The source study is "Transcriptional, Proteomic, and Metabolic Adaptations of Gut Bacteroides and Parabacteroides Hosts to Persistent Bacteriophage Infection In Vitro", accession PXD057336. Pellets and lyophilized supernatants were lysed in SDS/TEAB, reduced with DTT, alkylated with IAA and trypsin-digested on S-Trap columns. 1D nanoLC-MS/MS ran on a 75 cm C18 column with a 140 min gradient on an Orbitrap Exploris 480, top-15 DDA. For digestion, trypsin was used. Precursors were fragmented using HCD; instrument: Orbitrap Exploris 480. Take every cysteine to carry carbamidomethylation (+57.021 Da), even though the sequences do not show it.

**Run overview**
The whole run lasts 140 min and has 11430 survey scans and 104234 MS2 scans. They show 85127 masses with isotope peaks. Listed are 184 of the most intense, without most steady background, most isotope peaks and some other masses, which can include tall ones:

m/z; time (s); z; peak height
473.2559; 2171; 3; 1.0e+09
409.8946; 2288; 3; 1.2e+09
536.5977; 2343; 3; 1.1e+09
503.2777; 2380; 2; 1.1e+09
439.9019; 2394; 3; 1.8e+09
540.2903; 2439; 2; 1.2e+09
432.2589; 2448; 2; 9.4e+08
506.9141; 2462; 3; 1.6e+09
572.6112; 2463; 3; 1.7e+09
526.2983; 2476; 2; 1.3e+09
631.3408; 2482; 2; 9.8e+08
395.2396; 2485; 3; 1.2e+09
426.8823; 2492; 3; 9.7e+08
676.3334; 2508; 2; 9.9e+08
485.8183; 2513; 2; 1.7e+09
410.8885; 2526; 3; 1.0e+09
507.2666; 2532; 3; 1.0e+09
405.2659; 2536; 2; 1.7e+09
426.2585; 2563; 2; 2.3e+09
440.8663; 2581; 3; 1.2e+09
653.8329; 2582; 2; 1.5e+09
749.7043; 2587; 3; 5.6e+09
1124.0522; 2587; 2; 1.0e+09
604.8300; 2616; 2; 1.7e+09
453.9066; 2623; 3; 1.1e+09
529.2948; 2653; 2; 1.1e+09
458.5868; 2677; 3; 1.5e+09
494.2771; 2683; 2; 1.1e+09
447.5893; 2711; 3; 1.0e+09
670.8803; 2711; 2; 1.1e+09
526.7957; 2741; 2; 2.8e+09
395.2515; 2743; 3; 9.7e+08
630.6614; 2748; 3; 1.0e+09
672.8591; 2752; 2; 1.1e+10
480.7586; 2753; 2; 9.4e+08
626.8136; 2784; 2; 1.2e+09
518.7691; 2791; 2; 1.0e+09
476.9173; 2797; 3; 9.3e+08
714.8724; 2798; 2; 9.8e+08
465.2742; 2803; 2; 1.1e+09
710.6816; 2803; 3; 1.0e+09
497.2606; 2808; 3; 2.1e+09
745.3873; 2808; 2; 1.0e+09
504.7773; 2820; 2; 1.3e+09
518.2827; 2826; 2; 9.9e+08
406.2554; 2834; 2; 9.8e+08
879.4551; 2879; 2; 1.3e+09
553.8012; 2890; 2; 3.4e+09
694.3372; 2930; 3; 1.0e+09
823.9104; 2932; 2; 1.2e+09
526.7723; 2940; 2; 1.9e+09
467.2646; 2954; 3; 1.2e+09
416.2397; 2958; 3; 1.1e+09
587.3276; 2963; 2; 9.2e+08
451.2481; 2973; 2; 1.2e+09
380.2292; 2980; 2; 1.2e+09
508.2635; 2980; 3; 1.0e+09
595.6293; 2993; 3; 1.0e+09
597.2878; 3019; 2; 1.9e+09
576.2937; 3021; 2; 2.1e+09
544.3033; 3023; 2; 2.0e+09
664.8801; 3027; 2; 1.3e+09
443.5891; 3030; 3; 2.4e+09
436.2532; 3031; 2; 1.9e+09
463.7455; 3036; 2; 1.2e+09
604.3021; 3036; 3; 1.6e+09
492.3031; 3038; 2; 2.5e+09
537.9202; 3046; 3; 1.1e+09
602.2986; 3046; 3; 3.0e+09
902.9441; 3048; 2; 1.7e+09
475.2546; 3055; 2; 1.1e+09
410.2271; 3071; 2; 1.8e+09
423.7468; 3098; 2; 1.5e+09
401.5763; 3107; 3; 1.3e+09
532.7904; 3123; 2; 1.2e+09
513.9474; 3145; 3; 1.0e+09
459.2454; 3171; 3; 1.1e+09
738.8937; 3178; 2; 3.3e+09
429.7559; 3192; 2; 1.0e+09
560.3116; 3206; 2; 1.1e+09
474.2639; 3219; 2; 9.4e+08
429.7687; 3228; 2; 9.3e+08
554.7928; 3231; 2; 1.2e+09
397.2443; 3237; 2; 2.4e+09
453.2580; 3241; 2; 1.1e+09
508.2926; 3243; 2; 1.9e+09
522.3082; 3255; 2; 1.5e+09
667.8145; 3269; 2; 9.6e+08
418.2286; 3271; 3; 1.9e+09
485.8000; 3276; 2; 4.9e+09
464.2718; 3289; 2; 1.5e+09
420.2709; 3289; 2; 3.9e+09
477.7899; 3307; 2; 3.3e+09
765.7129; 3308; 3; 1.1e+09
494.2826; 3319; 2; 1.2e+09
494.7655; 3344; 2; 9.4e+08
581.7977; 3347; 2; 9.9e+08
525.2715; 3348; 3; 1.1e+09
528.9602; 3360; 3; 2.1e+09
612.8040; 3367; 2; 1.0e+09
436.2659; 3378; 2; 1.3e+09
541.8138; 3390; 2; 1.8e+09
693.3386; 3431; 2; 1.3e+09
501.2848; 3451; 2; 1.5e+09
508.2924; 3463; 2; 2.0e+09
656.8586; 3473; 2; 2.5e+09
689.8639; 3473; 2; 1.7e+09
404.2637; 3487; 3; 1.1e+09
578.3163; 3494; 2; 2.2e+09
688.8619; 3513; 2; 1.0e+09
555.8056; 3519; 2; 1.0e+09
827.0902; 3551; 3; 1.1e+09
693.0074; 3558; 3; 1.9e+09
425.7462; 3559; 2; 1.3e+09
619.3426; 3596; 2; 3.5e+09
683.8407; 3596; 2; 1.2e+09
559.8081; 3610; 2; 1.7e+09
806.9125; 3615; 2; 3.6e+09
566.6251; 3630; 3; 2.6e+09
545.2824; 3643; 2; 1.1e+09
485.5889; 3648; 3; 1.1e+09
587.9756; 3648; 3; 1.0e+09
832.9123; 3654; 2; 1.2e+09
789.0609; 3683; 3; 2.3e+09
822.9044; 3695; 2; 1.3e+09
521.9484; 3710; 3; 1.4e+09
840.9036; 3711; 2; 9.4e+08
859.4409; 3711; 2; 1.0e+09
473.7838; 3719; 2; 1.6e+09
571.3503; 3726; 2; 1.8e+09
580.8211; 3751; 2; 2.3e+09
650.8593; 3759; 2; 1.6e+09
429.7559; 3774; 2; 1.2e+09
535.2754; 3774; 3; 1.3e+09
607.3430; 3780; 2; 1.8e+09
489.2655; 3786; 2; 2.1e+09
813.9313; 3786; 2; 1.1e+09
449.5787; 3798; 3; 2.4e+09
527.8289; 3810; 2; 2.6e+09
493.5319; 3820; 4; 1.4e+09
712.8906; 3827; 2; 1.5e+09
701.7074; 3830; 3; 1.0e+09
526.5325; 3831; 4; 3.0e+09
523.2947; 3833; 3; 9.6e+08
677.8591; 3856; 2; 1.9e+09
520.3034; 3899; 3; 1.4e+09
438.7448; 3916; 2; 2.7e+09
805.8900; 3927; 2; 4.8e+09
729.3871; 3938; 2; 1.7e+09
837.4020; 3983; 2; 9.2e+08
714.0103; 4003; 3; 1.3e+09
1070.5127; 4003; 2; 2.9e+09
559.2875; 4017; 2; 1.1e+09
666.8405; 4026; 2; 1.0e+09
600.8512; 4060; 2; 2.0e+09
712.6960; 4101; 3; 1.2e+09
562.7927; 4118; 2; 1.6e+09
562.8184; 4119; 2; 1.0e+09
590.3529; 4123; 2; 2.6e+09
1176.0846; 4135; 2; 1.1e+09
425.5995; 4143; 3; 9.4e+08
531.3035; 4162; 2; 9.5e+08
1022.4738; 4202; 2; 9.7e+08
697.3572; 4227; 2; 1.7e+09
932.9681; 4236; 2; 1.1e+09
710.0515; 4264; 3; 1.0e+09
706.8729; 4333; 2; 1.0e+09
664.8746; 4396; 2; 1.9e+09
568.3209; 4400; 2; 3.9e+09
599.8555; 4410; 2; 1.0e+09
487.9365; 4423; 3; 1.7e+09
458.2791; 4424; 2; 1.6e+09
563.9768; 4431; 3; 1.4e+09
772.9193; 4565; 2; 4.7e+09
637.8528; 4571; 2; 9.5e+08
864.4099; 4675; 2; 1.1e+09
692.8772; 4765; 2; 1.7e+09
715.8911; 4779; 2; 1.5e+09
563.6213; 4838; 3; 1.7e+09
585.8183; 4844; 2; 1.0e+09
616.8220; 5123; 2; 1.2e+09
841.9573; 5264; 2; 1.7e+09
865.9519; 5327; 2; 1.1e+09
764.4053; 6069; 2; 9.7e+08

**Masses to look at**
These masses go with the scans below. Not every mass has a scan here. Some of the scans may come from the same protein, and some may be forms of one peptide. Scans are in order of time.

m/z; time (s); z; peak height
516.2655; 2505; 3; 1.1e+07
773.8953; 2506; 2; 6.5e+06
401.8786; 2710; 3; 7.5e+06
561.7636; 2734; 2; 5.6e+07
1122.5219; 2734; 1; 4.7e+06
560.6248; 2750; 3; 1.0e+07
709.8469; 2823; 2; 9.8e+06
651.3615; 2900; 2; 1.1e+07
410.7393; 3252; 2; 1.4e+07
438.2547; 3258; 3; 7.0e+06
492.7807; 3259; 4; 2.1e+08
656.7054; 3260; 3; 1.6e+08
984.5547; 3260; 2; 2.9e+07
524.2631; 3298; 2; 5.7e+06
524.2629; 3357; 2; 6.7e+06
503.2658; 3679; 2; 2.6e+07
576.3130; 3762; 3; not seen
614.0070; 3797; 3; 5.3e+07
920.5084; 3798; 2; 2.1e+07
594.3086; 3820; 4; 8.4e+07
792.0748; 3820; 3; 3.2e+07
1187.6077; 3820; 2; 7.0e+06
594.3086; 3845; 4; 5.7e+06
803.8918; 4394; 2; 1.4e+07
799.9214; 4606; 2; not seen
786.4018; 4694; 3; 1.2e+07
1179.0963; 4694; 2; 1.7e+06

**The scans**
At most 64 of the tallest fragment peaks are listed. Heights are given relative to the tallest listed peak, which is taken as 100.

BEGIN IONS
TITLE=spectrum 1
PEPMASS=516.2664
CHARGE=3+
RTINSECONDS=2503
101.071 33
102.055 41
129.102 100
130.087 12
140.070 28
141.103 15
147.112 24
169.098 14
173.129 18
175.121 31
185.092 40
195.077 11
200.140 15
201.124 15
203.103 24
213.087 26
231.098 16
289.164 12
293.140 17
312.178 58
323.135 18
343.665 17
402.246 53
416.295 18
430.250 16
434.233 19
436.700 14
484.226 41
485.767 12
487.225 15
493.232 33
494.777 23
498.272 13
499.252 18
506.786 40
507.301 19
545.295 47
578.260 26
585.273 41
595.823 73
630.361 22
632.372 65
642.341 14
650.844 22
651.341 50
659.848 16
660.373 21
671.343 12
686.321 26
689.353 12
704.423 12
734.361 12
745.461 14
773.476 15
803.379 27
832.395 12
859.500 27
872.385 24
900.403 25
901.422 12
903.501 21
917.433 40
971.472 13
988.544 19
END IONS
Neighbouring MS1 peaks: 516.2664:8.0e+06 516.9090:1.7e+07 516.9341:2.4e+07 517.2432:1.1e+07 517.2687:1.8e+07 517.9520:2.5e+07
Sequences that fit:
#1 KLTGDSSNNIDLNR: highly likely, 90%
Protein: TonB-dependent receptor (DWX27_09475, A0A3E4KT93, Bacteroides intestinalis)
Annotation:
402.246	y3+
917.433	b9+
175.121	y1+
803.379	b8+
900.403	b9-NH3+
630.361	y5+
289.164	y2+
689.353	b7+
671.343	b7-H2O+
Likely interfering peptide: APM[Oxidation]YVVGETTGDHR (3+, m/z 516.91): b2+ 169.098, y2+ 312.178, y4+ 484.226, y6+ 686.321, b7+ 734.361, y8+ 872.385

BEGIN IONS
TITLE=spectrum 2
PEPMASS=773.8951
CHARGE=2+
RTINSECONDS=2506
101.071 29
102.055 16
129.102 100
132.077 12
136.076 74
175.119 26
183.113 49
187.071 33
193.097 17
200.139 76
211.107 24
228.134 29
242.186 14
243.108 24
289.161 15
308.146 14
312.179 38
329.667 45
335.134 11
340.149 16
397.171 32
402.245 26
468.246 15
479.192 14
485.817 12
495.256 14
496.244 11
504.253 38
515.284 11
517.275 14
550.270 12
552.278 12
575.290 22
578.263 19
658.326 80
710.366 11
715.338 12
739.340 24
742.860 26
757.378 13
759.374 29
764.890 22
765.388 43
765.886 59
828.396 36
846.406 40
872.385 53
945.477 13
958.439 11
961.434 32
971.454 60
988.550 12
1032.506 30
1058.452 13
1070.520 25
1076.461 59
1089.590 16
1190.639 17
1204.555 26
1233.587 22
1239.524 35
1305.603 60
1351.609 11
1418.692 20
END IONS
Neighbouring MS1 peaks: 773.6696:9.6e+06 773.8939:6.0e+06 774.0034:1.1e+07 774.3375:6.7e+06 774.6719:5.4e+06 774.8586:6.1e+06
The same neutral mass as scan 1, in a different charge state and at about the same time. Recurring here: scan 1's y1+, y2+ and y3+.
Sequences that fit:
#1 KLTGDSSNNIDLNR: almost certain, 99%
Protein: TonB-dependent receptor (DWX27_09475, A0A3E4KT93, Bacteroides intestinalis)
Annotation:
1305.603	y12+
765.886	precursor-NH3++ isotope
765.388	precursor-NH3++
1032.506	y9+
175.119	y1+
1204.555	y11+
402.245	y3+
764.890	precursor-H2O++
1418.692	y13+
289.161	y2+
242.186	b2+
517.275	y4+
945.477	y8+
515.284	b5+
Likely interfering peptide: APM[Oxidation]YVVGETTGDHR (2+, m/z 774.86): y2+ 312.179, b4+ 479.192, b5+ 578.263, y8+ 872.385, y9+ 971.454, y10+ 1070.520, y11+ 1233.587

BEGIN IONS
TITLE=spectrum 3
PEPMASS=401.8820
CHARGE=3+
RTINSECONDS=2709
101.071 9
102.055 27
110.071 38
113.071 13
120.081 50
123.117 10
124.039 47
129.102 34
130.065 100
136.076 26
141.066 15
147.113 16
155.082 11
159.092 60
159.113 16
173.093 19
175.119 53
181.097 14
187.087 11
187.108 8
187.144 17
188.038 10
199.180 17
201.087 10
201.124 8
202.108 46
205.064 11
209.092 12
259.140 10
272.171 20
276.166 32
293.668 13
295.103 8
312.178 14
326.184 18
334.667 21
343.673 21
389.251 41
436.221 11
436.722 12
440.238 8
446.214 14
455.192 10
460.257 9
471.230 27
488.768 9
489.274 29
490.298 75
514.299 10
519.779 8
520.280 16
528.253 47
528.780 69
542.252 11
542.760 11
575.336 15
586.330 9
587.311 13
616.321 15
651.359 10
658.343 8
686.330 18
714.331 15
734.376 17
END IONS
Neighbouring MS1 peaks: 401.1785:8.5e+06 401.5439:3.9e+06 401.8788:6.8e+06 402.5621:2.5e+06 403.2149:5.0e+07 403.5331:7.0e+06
Sequences that fit:
#1 RQADGWTLTR: highly likely, 90%
Protein: TonB-dependent receptor (DWX27_09475, A0A3E4KT93, Bacteroides intestinalis)
Annotation:
490.298	y4+
159.092	imm. W
175.119	y1+
528.253	b5+
389.251	y3+
276.166	y2+
471.230	b4+
714.331	b6+
259.140	y2-NH3+
101.071	imm. Q

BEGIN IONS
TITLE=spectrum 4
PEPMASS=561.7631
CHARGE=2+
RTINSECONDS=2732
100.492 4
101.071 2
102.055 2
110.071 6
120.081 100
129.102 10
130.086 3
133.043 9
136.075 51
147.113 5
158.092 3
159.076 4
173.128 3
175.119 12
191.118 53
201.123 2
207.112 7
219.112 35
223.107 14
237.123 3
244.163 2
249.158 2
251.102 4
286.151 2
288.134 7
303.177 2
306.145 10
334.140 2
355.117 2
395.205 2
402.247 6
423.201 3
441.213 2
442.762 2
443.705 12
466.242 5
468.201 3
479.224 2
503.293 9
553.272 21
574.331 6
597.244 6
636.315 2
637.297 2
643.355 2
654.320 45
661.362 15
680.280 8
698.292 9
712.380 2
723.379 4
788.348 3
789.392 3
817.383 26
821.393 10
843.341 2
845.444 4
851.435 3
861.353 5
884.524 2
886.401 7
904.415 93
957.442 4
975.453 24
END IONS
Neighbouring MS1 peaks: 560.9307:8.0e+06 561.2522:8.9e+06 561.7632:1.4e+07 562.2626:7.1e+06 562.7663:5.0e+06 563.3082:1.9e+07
Sequences that fit:
#1 FASYTSYQR: almost certain, 99%
Protein: TonB-dependent receptor (DWX27_09475, A0A3E4KT93, Bacteroides intestinalis)
Annotation:
120.081	imm. F
904.415	y7+
191.118	a2+
136.075	imm. Y
654.320	y5+
219.112	b2+
817.383	y6+
975.453	y8+
553.272	y4+
223.107	internal-SY-CO
443.705	y7-H2O++
175.119	y1+
306.145	b3+
288.134	b3-H2O+
886.401	y7-H2O+
466.242	y3+
251.102	internal-SY
159.076	internal-AS
957.442	y8-H2O+
158.092	y1-NH3+
286.151	y2-NH3+
303.177	y2+
101.071	imm. Q
479.224	y8-H2O++
636.315	y5-H2O+
637.297	y5-NH3+
Likely interfering peptide: HGCLETYCSATGVAR (3+, m/z 561.25): b3+ 355.117, y4+ 402.247, b4+ 468.201, y5+ 503.293, y6+ 574.331, b5+ 597.244, y7+ 661.362, b6+ 698.292, y8+ 821.393, b7+ 861.353

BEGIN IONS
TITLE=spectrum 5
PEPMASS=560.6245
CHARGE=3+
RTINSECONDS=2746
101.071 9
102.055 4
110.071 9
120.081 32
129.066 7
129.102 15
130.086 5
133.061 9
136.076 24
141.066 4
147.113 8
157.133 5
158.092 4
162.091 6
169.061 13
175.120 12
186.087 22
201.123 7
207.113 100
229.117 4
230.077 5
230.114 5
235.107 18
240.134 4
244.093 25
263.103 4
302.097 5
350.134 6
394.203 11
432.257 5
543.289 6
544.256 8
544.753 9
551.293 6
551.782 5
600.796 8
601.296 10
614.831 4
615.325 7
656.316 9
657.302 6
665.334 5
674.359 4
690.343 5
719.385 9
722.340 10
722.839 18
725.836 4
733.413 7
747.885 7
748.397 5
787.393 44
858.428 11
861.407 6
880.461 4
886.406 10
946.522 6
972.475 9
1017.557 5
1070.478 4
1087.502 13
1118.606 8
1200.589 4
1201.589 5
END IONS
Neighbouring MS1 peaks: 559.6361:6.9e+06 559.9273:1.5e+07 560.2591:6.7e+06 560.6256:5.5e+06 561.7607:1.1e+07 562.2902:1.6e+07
Sequences that fit:
#1 GQFTQTANVDIKTEK: almost certain, 99%
Protein: TonB-dependent receptor (DWX27_09475, A0A3E4KT93, Bacteroides intestinalis)
Annotation:
120.081	imm. F
186.087	b2+
129.102	y1-H2O+
169.061	b2-NH3+
101.071	imm. Q
1118.606	y10+
147.113	y1+
544.256	b5-H2O+
733.413	y6+
615.325	y11-NH3++
946.522	y8+
551.293	y10-NH3++
1017.557	y9+
130.086	y1-NH3+
674.359	y12++
158.092	a2+
614.831	y11-H2O++
102.055	imm. E

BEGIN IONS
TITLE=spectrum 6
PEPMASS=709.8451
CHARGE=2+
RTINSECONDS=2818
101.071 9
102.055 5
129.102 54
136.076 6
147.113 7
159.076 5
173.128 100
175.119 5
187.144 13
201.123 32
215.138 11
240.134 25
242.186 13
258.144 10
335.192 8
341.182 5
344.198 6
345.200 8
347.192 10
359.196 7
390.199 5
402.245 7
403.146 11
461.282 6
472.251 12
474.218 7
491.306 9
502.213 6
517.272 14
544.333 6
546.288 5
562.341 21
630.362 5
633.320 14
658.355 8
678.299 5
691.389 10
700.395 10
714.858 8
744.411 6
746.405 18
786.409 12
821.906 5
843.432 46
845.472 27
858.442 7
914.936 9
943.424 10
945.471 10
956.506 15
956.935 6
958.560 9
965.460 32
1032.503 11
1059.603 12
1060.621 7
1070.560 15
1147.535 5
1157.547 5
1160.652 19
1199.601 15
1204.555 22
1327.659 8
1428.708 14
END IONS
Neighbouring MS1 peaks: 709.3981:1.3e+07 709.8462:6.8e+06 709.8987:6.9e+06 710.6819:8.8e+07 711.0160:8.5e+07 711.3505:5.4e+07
Relative to scan 2, this peptide measures about 128.10 Da lighter. Recurring here: scan 2's y1+, y3+, y4+, y8+, y9+ and y11+.
Sequences that fit:
#1 LTGDSSNNIDLNR: highly likely, 90%
Protein: TonB-dependent receptor (DWX27_09475, A0A3E4KT93, Bacteroides intestinalis)
Annotation:
1204.555	y11+
517.272	y4+
187.144	a2+
1032.503	y9+
215.138	b2+
945.471	y8+
402.245	y3+
858.442	y7+
474.218	b5+
630.362	y5+
175.119	y1+
1147.535	y10+
Likely interfering peptide: TVTGEDVTQENLGGASVHSTK (3+, m/z 710.68): y1+ 147.113, b2+ 201.123, y3+ 335.192, y4+ 472.251, y6+ 658.355, y8+ 786.409, y9+ 843.432, y11+ 1070.560, y12+ 1199.601, y13+ 1327.659, y14+ 1428.708

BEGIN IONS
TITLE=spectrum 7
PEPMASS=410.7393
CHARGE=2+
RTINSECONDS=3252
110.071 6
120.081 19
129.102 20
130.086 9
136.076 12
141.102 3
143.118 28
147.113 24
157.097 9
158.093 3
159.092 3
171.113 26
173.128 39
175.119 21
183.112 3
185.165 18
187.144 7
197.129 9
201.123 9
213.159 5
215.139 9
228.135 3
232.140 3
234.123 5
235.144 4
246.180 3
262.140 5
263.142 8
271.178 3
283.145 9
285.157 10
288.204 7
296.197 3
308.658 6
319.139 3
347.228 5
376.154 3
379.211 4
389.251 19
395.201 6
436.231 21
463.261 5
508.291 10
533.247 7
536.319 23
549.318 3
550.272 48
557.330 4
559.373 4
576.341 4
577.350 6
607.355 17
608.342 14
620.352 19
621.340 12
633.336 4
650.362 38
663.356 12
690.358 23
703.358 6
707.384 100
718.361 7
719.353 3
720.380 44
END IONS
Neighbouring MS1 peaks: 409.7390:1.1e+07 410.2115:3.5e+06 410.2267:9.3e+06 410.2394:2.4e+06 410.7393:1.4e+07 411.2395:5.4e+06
Sequences that fit:
#1 LGNFTIR: almost certain, 99%
Protein: a variant or close relative of TonB-dependent receptor (DWX27_09475, A0A3E4KT93, Bacteroides intestinalis)
Annotation:
707.384	y6+
650.362	y5+
143.118	a2+
171.113	b2+
690.358	y6-NH3+
536.319	y4+
175.119	y1+
120.081	imm. F
389.251	y3+
285.157	b3+
288.204	y2+
633.336	y5-NH3+
158.093	y1-NH3+
271.178	y2-NH3+
319.139	internal-GNF
Likely interfering peptide: VGINGFGR (2+, m/z 410.23): b2+ 157.097, y2+ 232.140, y3+ 379.211, y4+ 436.231, y5+ 550.272, y6+ 663.356, y7+ 720.380

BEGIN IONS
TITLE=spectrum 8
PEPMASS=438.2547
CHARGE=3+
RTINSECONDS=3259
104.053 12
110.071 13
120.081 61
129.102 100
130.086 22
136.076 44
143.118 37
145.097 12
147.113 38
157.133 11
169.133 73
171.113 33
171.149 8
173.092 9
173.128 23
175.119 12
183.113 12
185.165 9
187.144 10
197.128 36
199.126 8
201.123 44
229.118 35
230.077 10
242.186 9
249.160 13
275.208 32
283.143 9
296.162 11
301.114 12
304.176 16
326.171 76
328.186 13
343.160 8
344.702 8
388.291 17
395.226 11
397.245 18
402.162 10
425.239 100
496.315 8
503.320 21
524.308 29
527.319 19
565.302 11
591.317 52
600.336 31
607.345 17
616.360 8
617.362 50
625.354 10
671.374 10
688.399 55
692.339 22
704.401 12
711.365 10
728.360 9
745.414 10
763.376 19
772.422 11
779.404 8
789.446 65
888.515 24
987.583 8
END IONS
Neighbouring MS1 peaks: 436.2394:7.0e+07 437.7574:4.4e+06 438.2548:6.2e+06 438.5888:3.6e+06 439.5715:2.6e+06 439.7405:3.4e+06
Sequences that fit:
#1 PVEVVTANDIKK: almost certain, 99%
Protein: TonB-dependent receptor (DWX27_09475, A0A3E4KT93, Bacteroides intestinalis)
Annotation:
425.239	b4+
129.102	y1-H2O+
326.171	b3+
169.133	a2+
789.446	y7+
688.399	y6+
617.362	y5+
201.123	internal-VT
147.113	y1+
197.128	b2+
229.118	internal-VE
275.208	y2+
600.336	y5-NH3+
524.308	b5+
888.515	y8+
173.128	internal-VT-CO
130.086	y1-NH3+
503.320	y4+
397.245	a4+
607.345	b6-H2O+
388.291	y3+
328.186	internal-VEV
145.097	internal-TA-CO
301.114	internal-AND
183.113	internal-VT-H2O
395.226	y7++
772.422	y7-NH3+
230.077	internal-ND
671.374	y6-NH3+
625.354	b6+
402.162	internal-TAND
173.092	internal-TA
242.186	internal-IK
344.702	y6++
343.160	internal-NDI
987.583	y9+
496.315	a5+

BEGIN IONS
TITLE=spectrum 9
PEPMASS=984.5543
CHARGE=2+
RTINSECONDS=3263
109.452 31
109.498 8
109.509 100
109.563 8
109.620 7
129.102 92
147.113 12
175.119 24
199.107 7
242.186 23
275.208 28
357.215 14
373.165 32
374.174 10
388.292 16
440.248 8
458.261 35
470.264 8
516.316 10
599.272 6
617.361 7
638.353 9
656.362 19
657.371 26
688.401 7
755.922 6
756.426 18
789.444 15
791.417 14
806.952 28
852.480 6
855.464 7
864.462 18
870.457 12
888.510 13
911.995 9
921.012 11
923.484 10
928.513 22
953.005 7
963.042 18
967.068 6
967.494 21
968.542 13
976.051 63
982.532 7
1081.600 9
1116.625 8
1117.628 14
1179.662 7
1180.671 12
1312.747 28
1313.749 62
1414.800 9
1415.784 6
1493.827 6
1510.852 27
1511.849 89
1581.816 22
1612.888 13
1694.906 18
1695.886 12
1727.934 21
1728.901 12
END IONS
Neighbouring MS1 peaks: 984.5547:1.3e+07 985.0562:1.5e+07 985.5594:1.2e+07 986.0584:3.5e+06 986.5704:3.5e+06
Compared with scan 8, this peptide measures about 655.35 Da heavier. The two peak together, so the shorter may have broken off the longer in the ion source. Shared peaks include that scan's y1+, y2+, y3+, y5+, y6+, y7+ and y8+. Moved by the same mass: scan 8's b2+ to 852.480 (b8+ here), b5+ to 1179.662 (b11+ here).
Sequences that fit:
#1 LKDTPTPVEVVTANDIKK: almost certain, 99%
Protein: TonB-dependent receptor (DWX27_09475, A0A3E4KT93, Bacteroides intestinalis)
Annotation:
129.102	y1-H2O+
458.261	b4+
275.208	y2+
1312.747	y12+
1510.852	y14+
242.186	b2+
656.362	b6+
388.292	y3+
789.444	y7+
357.215	b3+
888.510	y8+
147.113	y1+
638.353	b6-H2O+
440.248	b4-H2O+
1116.625	y10+
1179.662	b11+
617.361	y5+
688.401	y6+
852.480	b8+
1493.827	y14-NH3+
755.922	y14++

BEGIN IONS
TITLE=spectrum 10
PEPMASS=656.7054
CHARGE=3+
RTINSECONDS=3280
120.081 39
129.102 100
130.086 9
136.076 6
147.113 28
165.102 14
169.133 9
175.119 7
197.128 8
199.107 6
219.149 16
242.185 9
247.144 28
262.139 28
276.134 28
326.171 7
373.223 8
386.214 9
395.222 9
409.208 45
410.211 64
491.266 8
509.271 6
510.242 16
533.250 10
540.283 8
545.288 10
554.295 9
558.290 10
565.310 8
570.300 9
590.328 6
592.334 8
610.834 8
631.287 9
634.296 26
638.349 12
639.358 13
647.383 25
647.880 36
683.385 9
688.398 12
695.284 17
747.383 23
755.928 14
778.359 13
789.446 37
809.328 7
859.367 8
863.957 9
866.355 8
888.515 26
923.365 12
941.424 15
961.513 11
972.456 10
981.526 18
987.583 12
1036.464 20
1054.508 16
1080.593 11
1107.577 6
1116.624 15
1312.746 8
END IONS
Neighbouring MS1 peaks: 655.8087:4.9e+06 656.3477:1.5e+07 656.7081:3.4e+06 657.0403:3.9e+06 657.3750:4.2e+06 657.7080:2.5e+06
The same neutral mass as scan 9, at another charge and at about the same time. The peaks in common include that scan's b2+, y1+, y6+, y7+, y8+, y10+, y12+ and y14++.
Sequences that fit:
#1 LKDTPTPVEVVTANDIKK: almost certain, 99%
Protein: TonB-dependent receptor (DWX27_09475, A0A3E4KT93, Bacteroides intestinalis)
Annotation:
129.102	y1-H2O+
789.446	y7+
147.113	y1+
888.515	y8+
981.526	b9+
1116.624	y10+
755.928	y14++
688.398	y6+
987.583	y9+
638.349	b6-H2O+
1080.593	b10+
863.957	y16++
242.185	b2+
395.222	y7++
130.086	y1-NH3+
491.266	b9++
1312.746	y12+
326.171	internal-PVE

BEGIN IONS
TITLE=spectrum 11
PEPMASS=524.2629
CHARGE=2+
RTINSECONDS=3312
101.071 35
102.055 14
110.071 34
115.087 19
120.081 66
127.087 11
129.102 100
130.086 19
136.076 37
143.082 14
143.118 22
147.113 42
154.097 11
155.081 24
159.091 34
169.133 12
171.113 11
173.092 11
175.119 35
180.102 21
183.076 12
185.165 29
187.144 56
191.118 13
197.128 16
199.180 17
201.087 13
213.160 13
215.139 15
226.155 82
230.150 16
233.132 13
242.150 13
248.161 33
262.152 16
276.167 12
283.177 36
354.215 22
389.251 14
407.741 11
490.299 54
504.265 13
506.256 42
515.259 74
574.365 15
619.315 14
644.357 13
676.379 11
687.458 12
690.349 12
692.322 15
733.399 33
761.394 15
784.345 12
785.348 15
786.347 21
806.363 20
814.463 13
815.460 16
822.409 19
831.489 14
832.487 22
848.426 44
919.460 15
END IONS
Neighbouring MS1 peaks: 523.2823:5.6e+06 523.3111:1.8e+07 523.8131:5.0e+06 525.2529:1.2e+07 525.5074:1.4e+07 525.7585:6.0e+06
Compared with scan 3, this peptide measures about 156.11 Da lighter. The peaks in common include that scan's y1+, y2+, y3+ and y4+.
Sequences that fit:
#1 QADGWTLTR: almost certain, 99%
Protein: TonB-dependent receptor (DWX27_09475, A0A3E4KT93, Bacteroides intestinalis)
Annotation:
515.259	precursor-H2O++
490.299	y4+
848.426	y7+
101.071	a1+
175.119	y1+
159.091	imm. W
733.399	y6+
919.460	y8+
389.251	y3+
183.076	b2-NH3+
276.167	y2+
676.379	y5+

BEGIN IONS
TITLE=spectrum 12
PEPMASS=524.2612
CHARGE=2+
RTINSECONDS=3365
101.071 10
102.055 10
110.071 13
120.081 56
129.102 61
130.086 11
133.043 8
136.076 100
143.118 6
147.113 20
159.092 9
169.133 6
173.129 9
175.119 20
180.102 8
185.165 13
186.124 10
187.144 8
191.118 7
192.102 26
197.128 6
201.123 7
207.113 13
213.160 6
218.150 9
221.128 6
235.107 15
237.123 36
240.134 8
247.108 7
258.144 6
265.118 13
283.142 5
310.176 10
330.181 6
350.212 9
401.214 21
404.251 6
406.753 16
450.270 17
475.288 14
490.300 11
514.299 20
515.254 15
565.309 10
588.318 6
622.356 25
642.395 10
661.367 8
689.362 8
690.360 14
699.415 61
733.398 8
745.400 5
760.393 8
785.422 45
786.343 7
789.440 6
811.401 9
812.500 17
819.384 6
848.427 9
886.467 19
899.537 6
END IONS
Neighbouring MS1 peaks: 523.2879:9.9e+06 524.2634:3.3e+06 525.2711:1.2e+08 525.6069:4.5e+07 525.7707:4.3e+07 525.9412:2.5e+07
The same precursor as scan 11. Recurring here: scan 11's y1+, y4+, y6+ and y7+.
Sequences that fit:
#1 QADGWTLTR: highly likely, 90%
Protein: TonB-dependent receptor (DWX27_09475, A0A3E4KT93, Bacteroides intestinalis)
Annotation:
175.119	y1+
515.254	precursor-H2O++
490.300	y4+
101.071	a1+
848.427	y7+
159.092	imm. W
733.398	y6+
330.181	y5-NH3++

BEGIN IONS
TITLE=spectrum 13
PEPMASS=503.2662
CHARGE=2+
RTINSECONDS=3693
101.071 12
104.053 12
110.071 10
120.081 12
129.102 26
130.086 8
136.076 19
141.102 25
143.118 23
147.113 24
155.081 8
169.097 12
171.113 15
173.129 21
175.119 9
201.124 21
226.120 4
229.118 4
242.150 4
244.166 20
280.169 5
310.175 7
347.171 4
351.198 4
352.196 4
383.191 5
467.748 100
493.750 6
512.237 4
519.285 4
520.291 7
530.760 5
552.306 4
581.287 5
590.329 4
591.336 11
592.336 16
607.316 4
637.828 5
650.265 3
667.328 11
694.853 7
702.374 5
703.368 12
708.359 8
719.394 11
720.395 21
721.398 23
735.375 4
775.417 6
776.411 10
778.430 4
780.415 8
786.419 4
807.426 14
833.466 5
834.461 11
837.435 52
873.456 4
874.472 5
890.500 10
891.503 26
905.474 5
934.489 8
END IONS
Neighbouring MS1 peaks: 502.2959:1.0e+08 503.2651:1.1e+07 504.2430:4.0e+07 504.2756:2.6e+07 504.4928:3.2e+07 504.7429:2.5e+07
Sequences that fit:
#1 APGLDELYK: almost certain, 99%
Protein: TonB-dependent receptor (DWX27_09475, A0A3E4KT93, Bacteroides intestinalis)
Annotation:
467.748	y8++
837.435	y7+
129.102	y1-H2O+
141.102	a2+
147.113	y1+
136.076	imm. Y
169.097	b2+
667.328	y5+
934.489	y8+
130.086	y1-NH3+
780.415	y6+
310.175	y2+
383.191	internal-PGLD
226.120	b3+
552.306	y4+
512.237	internal-PGLDE

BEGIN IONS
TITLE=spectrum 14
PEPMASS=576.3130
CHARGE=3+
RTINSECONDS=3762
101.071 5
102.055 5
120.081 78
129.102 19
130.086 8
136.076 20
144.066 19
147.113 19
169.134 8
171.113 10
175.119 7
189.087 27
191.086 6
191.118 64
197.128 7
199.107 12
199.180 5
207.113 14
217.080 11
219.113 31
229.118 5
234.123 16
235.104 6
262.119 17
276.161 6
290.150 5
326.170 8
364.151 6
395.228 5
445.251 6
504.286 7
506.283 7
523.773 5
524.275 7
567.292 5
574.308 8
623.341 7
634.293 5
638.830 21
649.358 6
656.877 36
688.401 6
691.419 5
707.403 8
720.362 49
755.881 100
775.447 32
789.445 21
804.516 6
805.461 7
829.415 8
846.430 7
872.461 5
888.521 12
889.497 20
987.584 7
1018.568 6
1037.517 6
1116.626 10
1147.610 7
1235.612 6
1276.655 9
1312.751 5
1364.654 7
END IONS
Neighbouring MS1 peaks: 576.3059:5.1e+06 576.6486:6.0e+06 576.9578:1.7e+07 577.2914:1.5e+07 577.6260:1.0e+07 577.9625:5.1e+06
Relative to scan 9, this peptide measures about 241.18 Da lighter. Shared peaks include that scan's y1+, y6+, y7+, y8+, y10+ and y12+. Moved by the same mass: scan 9's b4+ to 217.080 (b2+ here).
Sequences that fit:
#1 DTPTPVEVVTANDIKK: almost certain, 99%
Protein: TonB-dependent receptor (DWX27_09475, A0A3E4KT93, Bacteroides intestinalis)
Annotation:
656.877	y12++
189.087	a2+
789.445	y7+
147.113	y1+
129.102	y1-H2O+
888.521	y8+
217.080	b2+
1116.626	y10+
707.403	y13++
130.086	y1-NH3+
504.286	y14+++
987.584	y9+
688.401	y6+
395.228	y7++
1312.751	y12+
102.055	imm. E
Likely interfering peptide: AFAYEENVRPYLEK (3+, m/z 576.96): b2+ 219.113, b3+ 290.150, y5+ 649.358, y6+ 805.461, y8+ 1018.568, y9+ 1147.610, y10+ 1276.655

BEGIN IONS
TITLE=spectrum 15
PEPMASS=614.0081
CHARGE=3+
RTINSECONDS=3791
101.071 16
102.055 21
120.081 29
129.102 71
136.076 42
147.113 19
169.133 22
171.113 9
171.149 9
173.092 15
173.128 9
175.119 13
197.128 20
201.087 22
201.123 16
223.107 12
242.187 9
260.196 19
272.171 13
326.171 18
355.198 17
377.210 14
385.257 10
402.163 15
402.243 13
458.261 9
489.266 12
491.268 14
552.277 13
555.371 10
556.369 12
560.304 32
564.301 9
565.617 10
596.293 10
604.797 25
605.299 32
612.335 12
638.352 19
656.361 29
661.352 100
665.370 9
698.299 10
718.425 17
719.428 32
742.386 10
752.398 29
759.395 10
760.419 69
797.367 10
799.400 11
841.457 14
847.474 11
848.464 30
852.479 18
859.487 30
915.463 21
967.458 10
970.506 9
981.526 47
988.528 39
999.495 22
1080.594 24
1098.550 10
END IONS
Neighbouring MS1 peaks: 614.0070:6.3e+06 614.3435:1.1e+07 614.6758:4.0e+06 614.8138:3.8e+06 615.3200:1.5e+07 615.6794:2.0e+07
Relative to scan 9, this peptide measures about 128.09 Da lighter. The peaks in common include scan 9's b2+, b4+, b6+, b8+ and y1+. Moved by the same mass: that scan's y3+ to 260.196 (y2+ here), y5+ to 489.266 (y4+ here), y6+ to 560.304 (y5+ here), y7+ to 661.352 (y6+ here), y8+ to 760.419 (y7+ here).
Sequences that fit:
#1 LKDTPTPVEVVTANDIK: almost certain, 99%
Protein: TonB-dependent receptor (DWX27_09475, A0A3E4KT93, Bacteroides intestinalis)
Annotation:
661.352	y6+
129.102	y1-H2O+
760.419	y7+
981.526	b9+
988.528	y9+
560.304	y5+
859.487	y8+
656.361	b6+
1080.594	b10+
102.055	imm. E
638.352	b6-H2O+
147.113	y1+
260.196	y2+
326.171	internal-PVE
852.479	b8+
402.163	internal-TAND
491.268	b9++
377.210	b7++
489.266	y4+
458.261	b4+
242.187	b2+

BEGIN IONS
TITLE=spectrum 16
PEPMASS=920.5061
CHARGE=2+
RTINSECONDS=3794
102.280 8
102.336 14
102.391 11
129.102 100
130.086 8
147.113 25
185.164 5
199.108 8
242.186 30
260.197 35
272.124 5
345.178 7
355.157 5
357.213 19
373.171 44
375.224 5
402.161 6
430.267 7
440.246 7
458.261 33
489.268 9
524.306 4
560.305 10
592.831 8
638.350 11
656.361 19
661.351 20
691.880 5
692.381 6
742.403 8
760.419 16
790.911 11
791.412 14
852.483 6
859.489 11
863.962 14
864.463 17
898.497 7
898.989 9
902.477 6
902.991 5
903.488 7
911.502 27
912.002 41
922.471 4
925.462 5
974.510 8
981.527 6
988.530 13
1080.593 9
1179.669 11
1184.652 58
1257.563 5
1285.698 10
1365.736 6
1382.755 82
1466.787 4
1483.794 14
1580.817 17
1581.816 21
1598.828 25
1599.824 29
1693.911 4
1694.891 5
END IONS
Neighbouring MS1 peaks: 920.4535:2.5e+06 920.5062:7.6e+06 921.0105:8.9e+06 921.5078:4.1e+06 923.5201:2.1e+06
The same neutral mass as scan 15, in a different charge state and at about the same time. Shared peaks include scan 15's y1+, y2+, y4+, y5+, y6+, y7+, y8+ and y9+.
Sequences that fit:
#1 LKDTPTPVEVVTANDIK: almost certain, 99%
Protein: TonB-dependent receptor (DWX27_09475, A0A3E4KT93, Bacteroides intestinalis)
Annotation:
129.102	y1-H2O+
1382.755	y13+
1184.652	y11+
912.002	precursor-NH3++
260.197	y2+
458.261	b4+
242.186	b2+
1599.824	y15+ isotope
911.502	precursor-H2O++
1598.828	y15+
147.113	y1+
1581.816	b15+ isotope
661.351	y6+
656.361	b6+
357.213	b3+
864.463	y16++ isotope
1580.817	b15+
760.419	y7+
863.962	y16++
791.412	b15++ isotope
1483.794	y14+
988.530	y9+
859.489	y8+
1179.669	b11+
790.911	b15++
638.350	b6-H2O+
1285.698	y12+
560.305	y5+
1080.593	b10+
489.268	y4+
742.403	y14++
130.086	y1-NH3+
592.831	y11++
199.108	internal-TP
440.246	b4-H2O+
345.178	internal-KDT
430.267	a4+
692.381	y13++ isotope
852.483	b8+
981.527	b9+
1365.736	y13-NH3+
402.161	internal-TAND
691.880	y13++
375.224	y3+
524.306	internal-PVEVV
1693.911	b16+

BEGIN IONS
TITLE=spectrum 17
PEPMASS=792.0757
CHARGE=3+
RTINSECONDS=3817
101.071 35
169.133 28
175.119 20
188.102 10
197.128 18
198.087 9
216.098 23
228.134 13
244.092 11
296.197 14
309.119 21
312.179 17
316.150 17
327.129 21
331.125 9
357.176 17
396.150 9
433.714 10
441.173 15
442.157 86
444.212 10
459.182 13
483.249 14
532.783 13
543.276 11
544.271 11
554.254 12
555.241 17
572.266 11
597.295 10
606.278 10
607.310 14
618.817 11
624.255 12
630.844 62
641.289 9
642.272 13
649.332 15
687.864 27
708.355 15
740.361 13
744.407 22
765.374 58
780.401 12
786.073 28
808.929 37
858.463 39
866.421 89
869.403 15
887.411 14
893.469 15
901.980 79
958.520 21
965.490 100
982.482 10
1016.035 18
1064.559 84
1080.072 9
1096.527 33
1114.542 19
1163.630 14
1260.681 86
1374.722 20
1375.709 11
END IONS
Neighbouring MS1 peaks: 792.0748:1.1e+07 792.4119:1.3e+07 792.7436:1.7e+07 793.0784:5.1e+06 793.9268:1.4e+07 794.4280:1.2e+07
Sequences that fit:
#1 QSQDLSVELNPVVVTGTGTHHR: almost certain, 99%
Protein: TonB-dependent receptor (DWX27_09475, A0A3E4KT93, Bacteroides intestinalis)
Annotation:
965.490	y9+
866.421	y8+
442.157	b4-NH3+
1260.681	y12+
1064.559	y10+
901.980	y17++
630.844	y12++
765.374	y7+
858.463	y16++
808.929	y15++
101.071	a1+
1096.527	b10-H2O+
786.073	precursor-H2O+++
169.133	internal-PV-CO
687.864	y13++
216.098	b2+
744.407	y14++
327.129	b3-NH3+
958.520	y18++
175.119	y1+
1374.722	y13+
1114.542	b10+
1016.035	y19++
197.128	internal-PV
316.150	internal-DLS
312.179	y2+
357.176	internal-QDL
555.241	b5-NH3+
893.469	y17-NH3++
869.403	b8-H2O+
441.173	b4-H2O+
708.355	y6+
1163.630	y11+
887.411	b8+
296.197	internal-PVV
607.310	y5+
483.249	y9++
228.134	internal-LN
740.361	b7-H2O+
459.182	b4+
532.783	y10++
642.272	b6-NH3+
554.254	b5-H2O+
244.092	internal-QD
544.271	a5+
572.266	b5+
188.102	a2+
433.714	y8++
444.212	internal-SQDL
982.482	b9-H2O+
641.289	b6-H2O+
331.125	internal-SQD
1080.072	y20++
198.087	b2-H2O+

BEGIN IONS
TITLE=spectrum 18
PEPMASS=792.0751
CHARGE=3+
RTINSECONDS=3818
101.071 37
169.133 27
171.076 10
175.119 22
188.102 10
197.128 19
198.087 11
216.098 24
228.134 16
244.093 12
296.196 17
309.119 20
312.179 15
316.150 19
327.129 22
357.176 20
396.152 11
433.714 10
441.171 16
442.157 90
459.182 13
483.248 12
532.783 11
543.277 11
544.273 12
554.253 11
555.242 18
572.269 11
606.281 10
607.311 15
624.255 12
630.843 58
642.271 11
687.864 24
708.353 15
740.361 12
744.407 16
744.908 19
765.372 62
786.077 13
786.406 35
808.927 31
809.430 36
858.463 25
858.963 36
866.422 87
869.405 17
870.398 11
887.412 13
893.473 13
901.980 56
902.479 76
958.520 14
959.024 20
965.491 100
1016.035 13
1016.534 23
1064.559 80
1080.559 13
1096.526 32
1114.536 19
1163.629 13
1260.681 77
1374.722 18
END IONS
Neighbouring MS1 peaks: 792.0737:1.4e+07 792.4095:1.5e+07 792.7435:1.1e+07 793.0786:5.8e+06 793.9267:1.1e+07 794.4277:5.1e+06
The same precursor as scan 17 and at about the same time. The peaks in common include that scan's y13+, y13++, y14++, y15++, y16++, y17++, y18++ and y19++.
Sequences that fit:
#1 QSQDLSVELNPVVVTGTGTHHR: almost certain, 99%
Protein: TonB-dependent receptor (DWX27_09475, A0A3E4KT93, Bacteroides intestinalis)
Annotation:
965.491	y9+
442.157	b4-NH3+
866.422	y8+
1064.559	y10+
1260.681	y12+
902.479	y17++ isotope
765.372	y7+
630.843	y12++
901.980	y17++
101.071	a1+
809.430	y15++ isotope
858.963	y16++ isotope
786.406	precursor-NH3+++
1096.526	b10-H2O+
808.927	y15++
169.133	internal-PV-CO
858.463	y16++
687.864	y13++
216.098	b2+
1016.534	y19++ isotope
175.119	y1+
327.129	b3-NH3+
357.176	internal-QDL
959.024	y18++ isotope
1114.536	b10+
197.128	internal-PV
316.150	internal-DLS
744.908	y14++ isotope
1374.722	y13+
555.242	b5-NH3+
296.196	internal-PVV
869.405	b8-H2O+
228.134	internal-LN
441.171	b4-H2O+
744.407	y14++
312.179	y2+
708.353	y6+
607.311	y5+
958.520	y18++
887.412	b8+
786.077	precursor-H2O+++
459.182	b4+
1016.035	y19++
893.473	y17-NH3++
1163.629	y11+
244.093	internal-QD
544.273	a5+
740.361	b7-H2O+
483.248	y9++
642.271	b6-NH3+
554.253	b5-H2O+
572.269	b5+
532.783	y10++
198.087	b2-H2O+
188.102	a2+
433.714	y8++

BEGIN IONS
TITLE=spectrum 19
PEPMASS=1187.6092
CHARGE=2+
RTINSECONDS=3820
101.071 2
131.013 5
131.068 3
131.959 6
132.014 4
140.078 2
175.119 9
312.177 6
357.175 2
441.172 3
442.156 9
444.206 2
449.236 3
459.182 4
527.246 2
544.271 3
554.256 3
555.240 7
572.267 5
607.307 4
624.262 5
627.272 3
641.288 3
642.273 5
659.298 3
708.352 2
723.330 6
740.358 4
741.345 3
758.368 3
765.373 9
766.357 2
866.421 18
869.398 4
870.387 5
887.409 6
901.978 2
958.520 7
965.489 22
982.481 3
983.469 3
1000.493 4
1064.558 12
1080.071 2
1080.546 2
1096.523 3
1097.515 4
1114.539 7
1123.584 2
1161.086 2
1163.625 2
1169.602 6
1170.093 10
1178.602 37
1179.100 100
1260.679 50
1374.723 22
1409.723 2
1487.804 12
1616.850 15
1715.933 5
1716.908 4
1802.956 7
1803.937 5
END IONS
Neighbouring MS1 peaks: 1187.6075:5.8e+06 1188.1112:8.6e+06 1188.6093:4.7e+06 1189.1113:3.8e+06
The same neutral mass as scan 18, at another charge and at about the same time. Shared peaks include that scan's y8+, y9+, y10+, y11+, y12+, y13+, y17++ and y18++.
Sequences that fit:
#1 QSQDLSVELNPVVVTGTGTHHR: almost certain, 99%
Protein: TonB-dependent receptor (DWX27_09475, A0A3E4KT93, Bacteroides intestinalis)
Annotation:
1179.100	precursor-NH3++
1260.679	y12+
1178.602	precursor-H2O++
965.489	y9+
1374.723	y13+
866.421	y8+
1616.850	y15+
1064.558	y10+
1487.804	y14+
765.373	y7+
442.156	b4-NH3+
175.119	y1+
1802.956	y17+
555.240	b5-NH3+
958.520	y18++
1114.539	b10+
312.177	y2+
887.409	b8+
642.273	b6-NH3+
870.387	b8-NH3+
572.267	b5+
1000.493	b9+
459.182	b4+
740.358	b7-H2O+
1097.515	b10-NH3+
869.398	b8-H2O+
607.307	y5+
1096.523	b10-H2O+
741.345	b7-NH3+
641.288	b6-H2O+
983.469	b9-NH3+
441.172	b4-H2O+
982.481	b9-H2O+
449.236	y3+
659.298	b6+
544.271	a5+
554.256	b5-H2O+
758.368	b7+
1163.625	y11+
444.206	internal-SQDL
901.978	y17++
708.352	y6+
101.071	a1+
1123.584	y21++
1080.071	y20++
357.175	internal-QDL
1409.723	b13+

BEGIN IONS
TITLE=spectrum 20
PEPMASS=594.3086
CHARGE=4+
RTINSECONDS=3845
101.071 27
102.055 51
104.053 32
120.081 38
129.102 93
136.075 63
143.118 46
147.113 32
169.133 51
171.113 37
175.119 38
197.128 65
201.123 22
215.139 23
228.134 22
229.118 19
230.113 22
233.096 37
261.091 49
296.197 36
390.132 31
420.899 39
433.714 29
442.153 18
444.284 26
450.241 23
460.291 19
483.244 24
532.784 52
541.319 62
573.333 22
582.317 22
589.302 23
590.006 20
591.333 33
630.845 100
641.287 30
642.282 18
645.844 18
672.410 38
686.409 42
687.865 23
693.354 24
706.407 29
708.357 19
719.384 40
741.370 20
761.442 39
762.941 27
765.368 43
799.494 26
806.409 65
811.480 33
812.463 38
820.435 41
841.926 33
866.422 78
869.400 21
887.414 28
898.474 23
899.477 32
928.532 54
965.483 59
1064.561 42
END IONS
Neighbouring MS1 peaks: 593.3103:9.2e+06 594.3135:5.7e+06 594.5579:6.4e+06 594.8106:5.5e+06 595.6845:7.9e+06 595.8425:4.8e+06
Same neutral mass as scan 17, in a different charge state and at about the same time. Shared peaks include scan 17's y7+, y8+, y8++, y9+, y10+, y10++, y12++ and y13++.
Sequences that fit:
#1 QSQDLSVELNPVVVTGTGTHHR: highly likely, 90%
Protein: TonB-dependent receptor (DWX27_09475, A0A3E4KT93, Bacteroides intestinalis)
Annotation:
630.845	y12++
866.422	y8+
965.483	y9+
532.784	y10++
102.055	imm. E
765.368	y7+
1064.561	y10+
420.899	y12+++
175.119	y1+
296.197	internal-PVV
641.287	b6-H2O+
433.714	y8++
887.414	b8+
101.071	a1+
687.865	y13++
582.317	y11++
869.400	b8-H2O+
708.357	y6+
442.153	b4-NH3+

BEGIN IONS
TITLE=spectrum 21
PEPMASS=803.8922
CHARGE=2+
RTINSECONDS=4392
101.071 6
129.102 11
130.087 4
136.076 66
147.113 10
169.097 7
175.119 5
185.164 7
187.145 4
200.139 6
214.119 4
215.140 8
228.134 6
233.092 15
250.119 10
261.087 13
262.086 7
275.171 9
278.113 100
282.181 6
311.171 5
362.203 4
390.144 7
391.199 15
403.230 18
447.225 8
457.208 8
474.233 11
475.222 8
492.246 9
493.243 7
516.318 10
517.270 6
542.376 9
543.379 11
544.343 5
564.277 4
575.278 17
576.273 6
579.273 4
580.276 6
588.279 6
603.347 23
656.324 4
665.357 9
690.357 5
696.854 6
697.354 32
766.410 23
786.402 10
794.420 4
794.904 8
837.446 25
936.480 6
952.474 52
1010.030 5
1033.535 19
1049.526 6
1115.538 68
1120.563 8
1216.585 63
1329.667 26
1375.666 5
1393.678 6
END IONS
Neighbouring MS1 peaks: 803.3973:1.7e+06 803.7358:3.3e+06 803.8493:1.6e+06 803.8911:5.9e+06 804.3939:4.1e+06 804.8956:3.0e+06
Sequences that fit:
#1 YNLTYDAYSLGAGAK: almost certain, 99%
Protein: TonB-dependent receptor (DWX27_09475, A0A3E4KT93, Bacteroides intestinalis)
Annotation:
278.113	b2+
1115.538	y11+
136.076	imm. Y
1216.585	y12+
952.474	y10+
1329.667	y13+
837.446	y9+
766.410	y8+
603.347	y7+
403.230	y5+
391.199	b3+
261.087	b2-NH3+
129.102	y1-H2O+
474.233	b4-H2O+
516.318	y6+
147.113	y1+
250.119	a2+
275.171	y3+
492.246	b4+
475.222	b4-NH3+
215.140	internal-LT
228.134	internal-NL
200.139	y2-H2O+
187.145	internal-LT-CO
130.087	y1-NH3+

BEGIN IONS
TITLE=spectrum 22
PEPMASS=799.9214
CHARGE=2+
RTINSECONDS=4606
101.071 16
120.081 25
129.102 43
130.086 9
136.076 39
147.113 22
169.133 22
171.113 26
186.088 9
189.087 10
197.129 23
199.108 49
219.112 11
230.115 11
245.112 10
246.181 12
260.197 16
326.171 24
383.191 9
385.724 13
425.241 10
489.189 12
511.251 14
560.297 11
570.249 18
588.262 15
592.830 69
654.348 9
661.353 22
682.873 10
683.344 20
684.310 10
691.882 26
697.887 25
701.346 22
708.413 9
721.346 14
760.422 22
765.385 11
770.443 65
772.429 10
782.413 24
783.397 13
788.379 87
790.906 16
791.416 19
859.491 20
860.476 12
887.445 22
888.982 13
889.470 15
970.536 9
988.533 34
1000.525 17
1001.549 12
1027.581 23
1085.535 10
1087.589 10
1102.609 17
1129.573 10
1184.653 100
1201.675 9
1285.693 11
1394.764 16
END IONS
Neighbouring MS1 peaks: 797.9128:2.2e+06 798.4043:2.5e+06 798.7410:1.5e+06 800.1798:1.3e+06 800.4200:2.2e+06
Against scan 14, the neutral mass is about 128.09 Da lighter. The peaks in common include that scan's y1+. Shifted by that mass: scan 14's y7+ to 661.353 (y6+ here), y8+ to 760.422 (y7+ here), y9+ to 859.491 (y8+ here), y10+ to 988.533 (y9+ here), y12+ to 1184.653 (y11+ here).
Sequences that fit:
#1 DTPTPVEVVTANDIK: highly likely, 90%
Protein: TonB-dependent receptor (DWX27_09475, A0A3E4KT93, Bacteroides intestinalis)
Annotation:
1184.653	y11+
592.830	y11++
129.102	y1-H2O+
988.533	y9+
691.882	y13++
326.171	internal-PVE
147.113	y1+
760.422	y7+
661.353	y6+
859.491	y8+
790.906	precursor-H2O++
260.197	y2+
1285.693	y12+
560.297	y5+
682.873	y13-H2O++
425.241	internal-PVEV
1087.589	y10+
189.087	a2+
130.086	y1-NH3+

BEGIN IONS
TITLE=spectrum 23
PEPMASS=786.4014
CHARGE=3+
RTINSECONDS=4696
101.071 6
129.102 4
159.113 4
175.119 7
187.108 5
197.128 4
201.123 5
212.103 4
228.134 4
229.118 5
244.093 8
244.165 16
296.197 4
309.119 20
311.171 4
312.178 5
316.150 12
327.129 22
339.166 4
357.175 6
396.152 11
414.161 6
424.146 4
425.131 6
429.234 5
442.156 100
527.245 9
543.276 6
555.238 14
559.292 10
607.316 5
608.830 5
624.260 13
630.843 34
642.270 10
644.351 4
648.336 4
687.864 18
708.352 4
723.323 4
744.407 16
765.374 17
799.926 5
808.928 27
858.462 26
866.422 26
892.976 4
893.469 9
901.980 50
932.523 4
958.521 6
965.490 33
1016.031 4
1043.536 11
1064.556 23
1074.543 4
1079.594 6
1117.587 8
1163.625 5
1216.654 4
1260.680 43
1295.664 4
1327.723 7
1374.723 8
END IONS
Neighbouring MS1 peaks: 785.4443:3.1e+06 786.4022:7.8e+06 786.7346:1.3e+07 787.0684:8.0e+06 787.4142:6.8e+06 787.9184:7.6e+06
Relative to scan 18, the neutral mass is about 17.02 Da lighter. Recurring here: scan 18's y13+, y13++, y14++, y15++, y16++, y17++, y18++ and y19++. Shifted by that mass: that scan's b4+ to 442.156, b5+ to 555.238.
Sequences that fit:
#1 [Gln->pyro-Glu]-QSQDLSVELNPVVVTGTGTHHR: almost certain, 99%
Protein: TonB-dependent receptor (DWX27_09475, A0A3E4KT93, Bacteroides intestinalis)
Annotation:
442.156	b4+
901.980	y17++
1260.680	y12+
630.843	y12++
965.490	y9+
808.928	y15++
866.422	y8+
858.462	y16++
1064.556	y10+
327.129	b3+
309.119	b3-H2O+
687.864	y13++
765.374	y7+
744.407	y14++
555.238	b5+
624.260	b6-H2O+
316.150	internal-DLS
642.270	b6+
893.469	y17-NH3++
527.245	a5+
244.093	internal-QD
1374.723	y13+
175.119	y1+
414.161	a4+
425.131	b4-NH3+
357.175	internal-QDL
958.521	y18++
101.071	imm. Q
312.178	y2+
187.108	internal-SV
229.118	internal-DL
429.234	internal-LSVE
799.926	y15-H2O++
1163.625	y11+
201.123	internal-LS
197.128	internal-PV
892.976	y17-H2O++
296.197	internal-PVV
723.323	b7-H2O+
311.171	internal-NPV
424.146	b4-H2O+
228.134	internal-LN
1016.031	y19++
708.352	y6+
212.103	internal-NP
159.113	internal-SV-CO

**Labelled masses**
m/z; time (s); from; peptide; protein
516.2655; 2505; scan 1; KLTGDSSNNIDLNR; TonB-dependent receptor (A0A3E4KT93)
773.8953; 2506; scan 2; KLTGDSSNNIDLNR; TonB-dependent receptor (A0A3E4KT93)
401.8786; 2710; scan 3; RQADGWTLTR; TonB-dependent receptor (A0A3E4KT93)
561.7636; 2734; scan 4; FASYTSYQR; TonB-dependent receptor (A0A3E4KT93)
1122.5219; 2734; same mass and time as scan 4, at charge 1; FASYTSYQR; TonB-dependent receptor (A0A3E4KT93)
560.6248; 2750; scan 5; GQFTQTANVDIKTEK; TonB-dependent receptor (A0A3E4KT93)
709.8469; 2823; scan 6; LTGDSSNNIDLNR; TonB-dependent receptor (A0A3E4KT93)
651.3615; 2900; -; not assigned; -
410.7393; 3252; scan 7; LGNFTIR; a variant or close relative of TonB-dependent receptor (A0A3E4KT93)
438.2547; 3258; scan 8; PVEVVTANDIKK; TonB-dependent receptor (A0A3E4KT93)
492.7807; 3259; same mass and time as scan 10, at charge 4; LKDTPTPVEVVTANDIKK; TonB-dependent receptor (A0A3E4KT93)
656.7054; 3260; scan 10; LKDTPTPVEVVTANDIKK; TonB-dependent receptor (A0A3E4KT93)
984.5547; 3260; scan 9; LKDTPTPVEVVTANDIKK; TonB-dependent receptor (A0A3E4KT93)
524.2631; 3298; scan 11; QADGWTLTR; TonB-dependent receptor (A0A3E4KT93)
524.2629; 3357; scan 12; QADGWTLTR; TonB-dependent receptor (A0A3E4KT93)
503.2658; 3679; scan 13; APGLDELYK; TonB-dependent receptor (A0A3E4KT93)
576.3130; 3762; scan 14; DTPTPVEVVTANDIKK; TonB-dependent receptor (A0A3E4KT93)
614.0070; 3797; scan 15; LKDTPTPVEVVTANDIK; TonB-dependent receptor (A0A3E4KT93)
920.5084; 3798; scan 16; LKDTPTPVEVVTANDIK; TonB-dependent receptor (A0A3E4KT93)
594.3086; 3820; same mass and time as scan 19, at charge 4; QSQDLSVELNPVVVTGTGTHHR; TonB-dependent receptor (A0A3E4KT93)
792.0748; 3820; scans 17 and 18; QSQDLSVELNPVVVTGTGTHHR; TonB-dependent receptor (A0A3E4KT93)
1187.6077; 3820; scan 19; QSQDLSVELNPVVVTGTGTHHR; TonB-dependent receptor (A0A3E4KT93)
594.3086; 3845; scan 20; QSQDLSVELNPVVVTGTGTHHR; TonB-dependent receptor (A0A3E4KT93)
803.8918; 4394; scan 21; YNLTYDAYSLGAGAK; TonB-dependent receptor (A0A3E4KT93)
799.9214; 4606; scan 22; DTPTPVEVVTANDIK; TonB-dependent receptor (A0A3E4KT93)
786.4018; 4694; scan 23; [Gln->pyro-Glu]-QSQDLSVELNPVVVTGTGTHHR; TonB-dependent receptor (A0A3E4KT93)
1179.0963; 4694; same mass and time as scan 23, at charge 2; [Gln->pyro-Glu]-QSQDLSVELNPVVVTGTGTHHR; TonB-dependent receptor (A0A3E4KT93)

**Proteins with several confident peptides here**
- Scans 1, 2, 3, 4, 5, 6, 7, 8, 9, 10, 11, 12, 13, 14, 15, 16, 17, 18, 19, 20, 21, 22 and 23: 15 peptides of TonB-dependent receptor (DWX27_09475, A0A3E4KT93, Bacteroides intestinalis) or of its close relatives.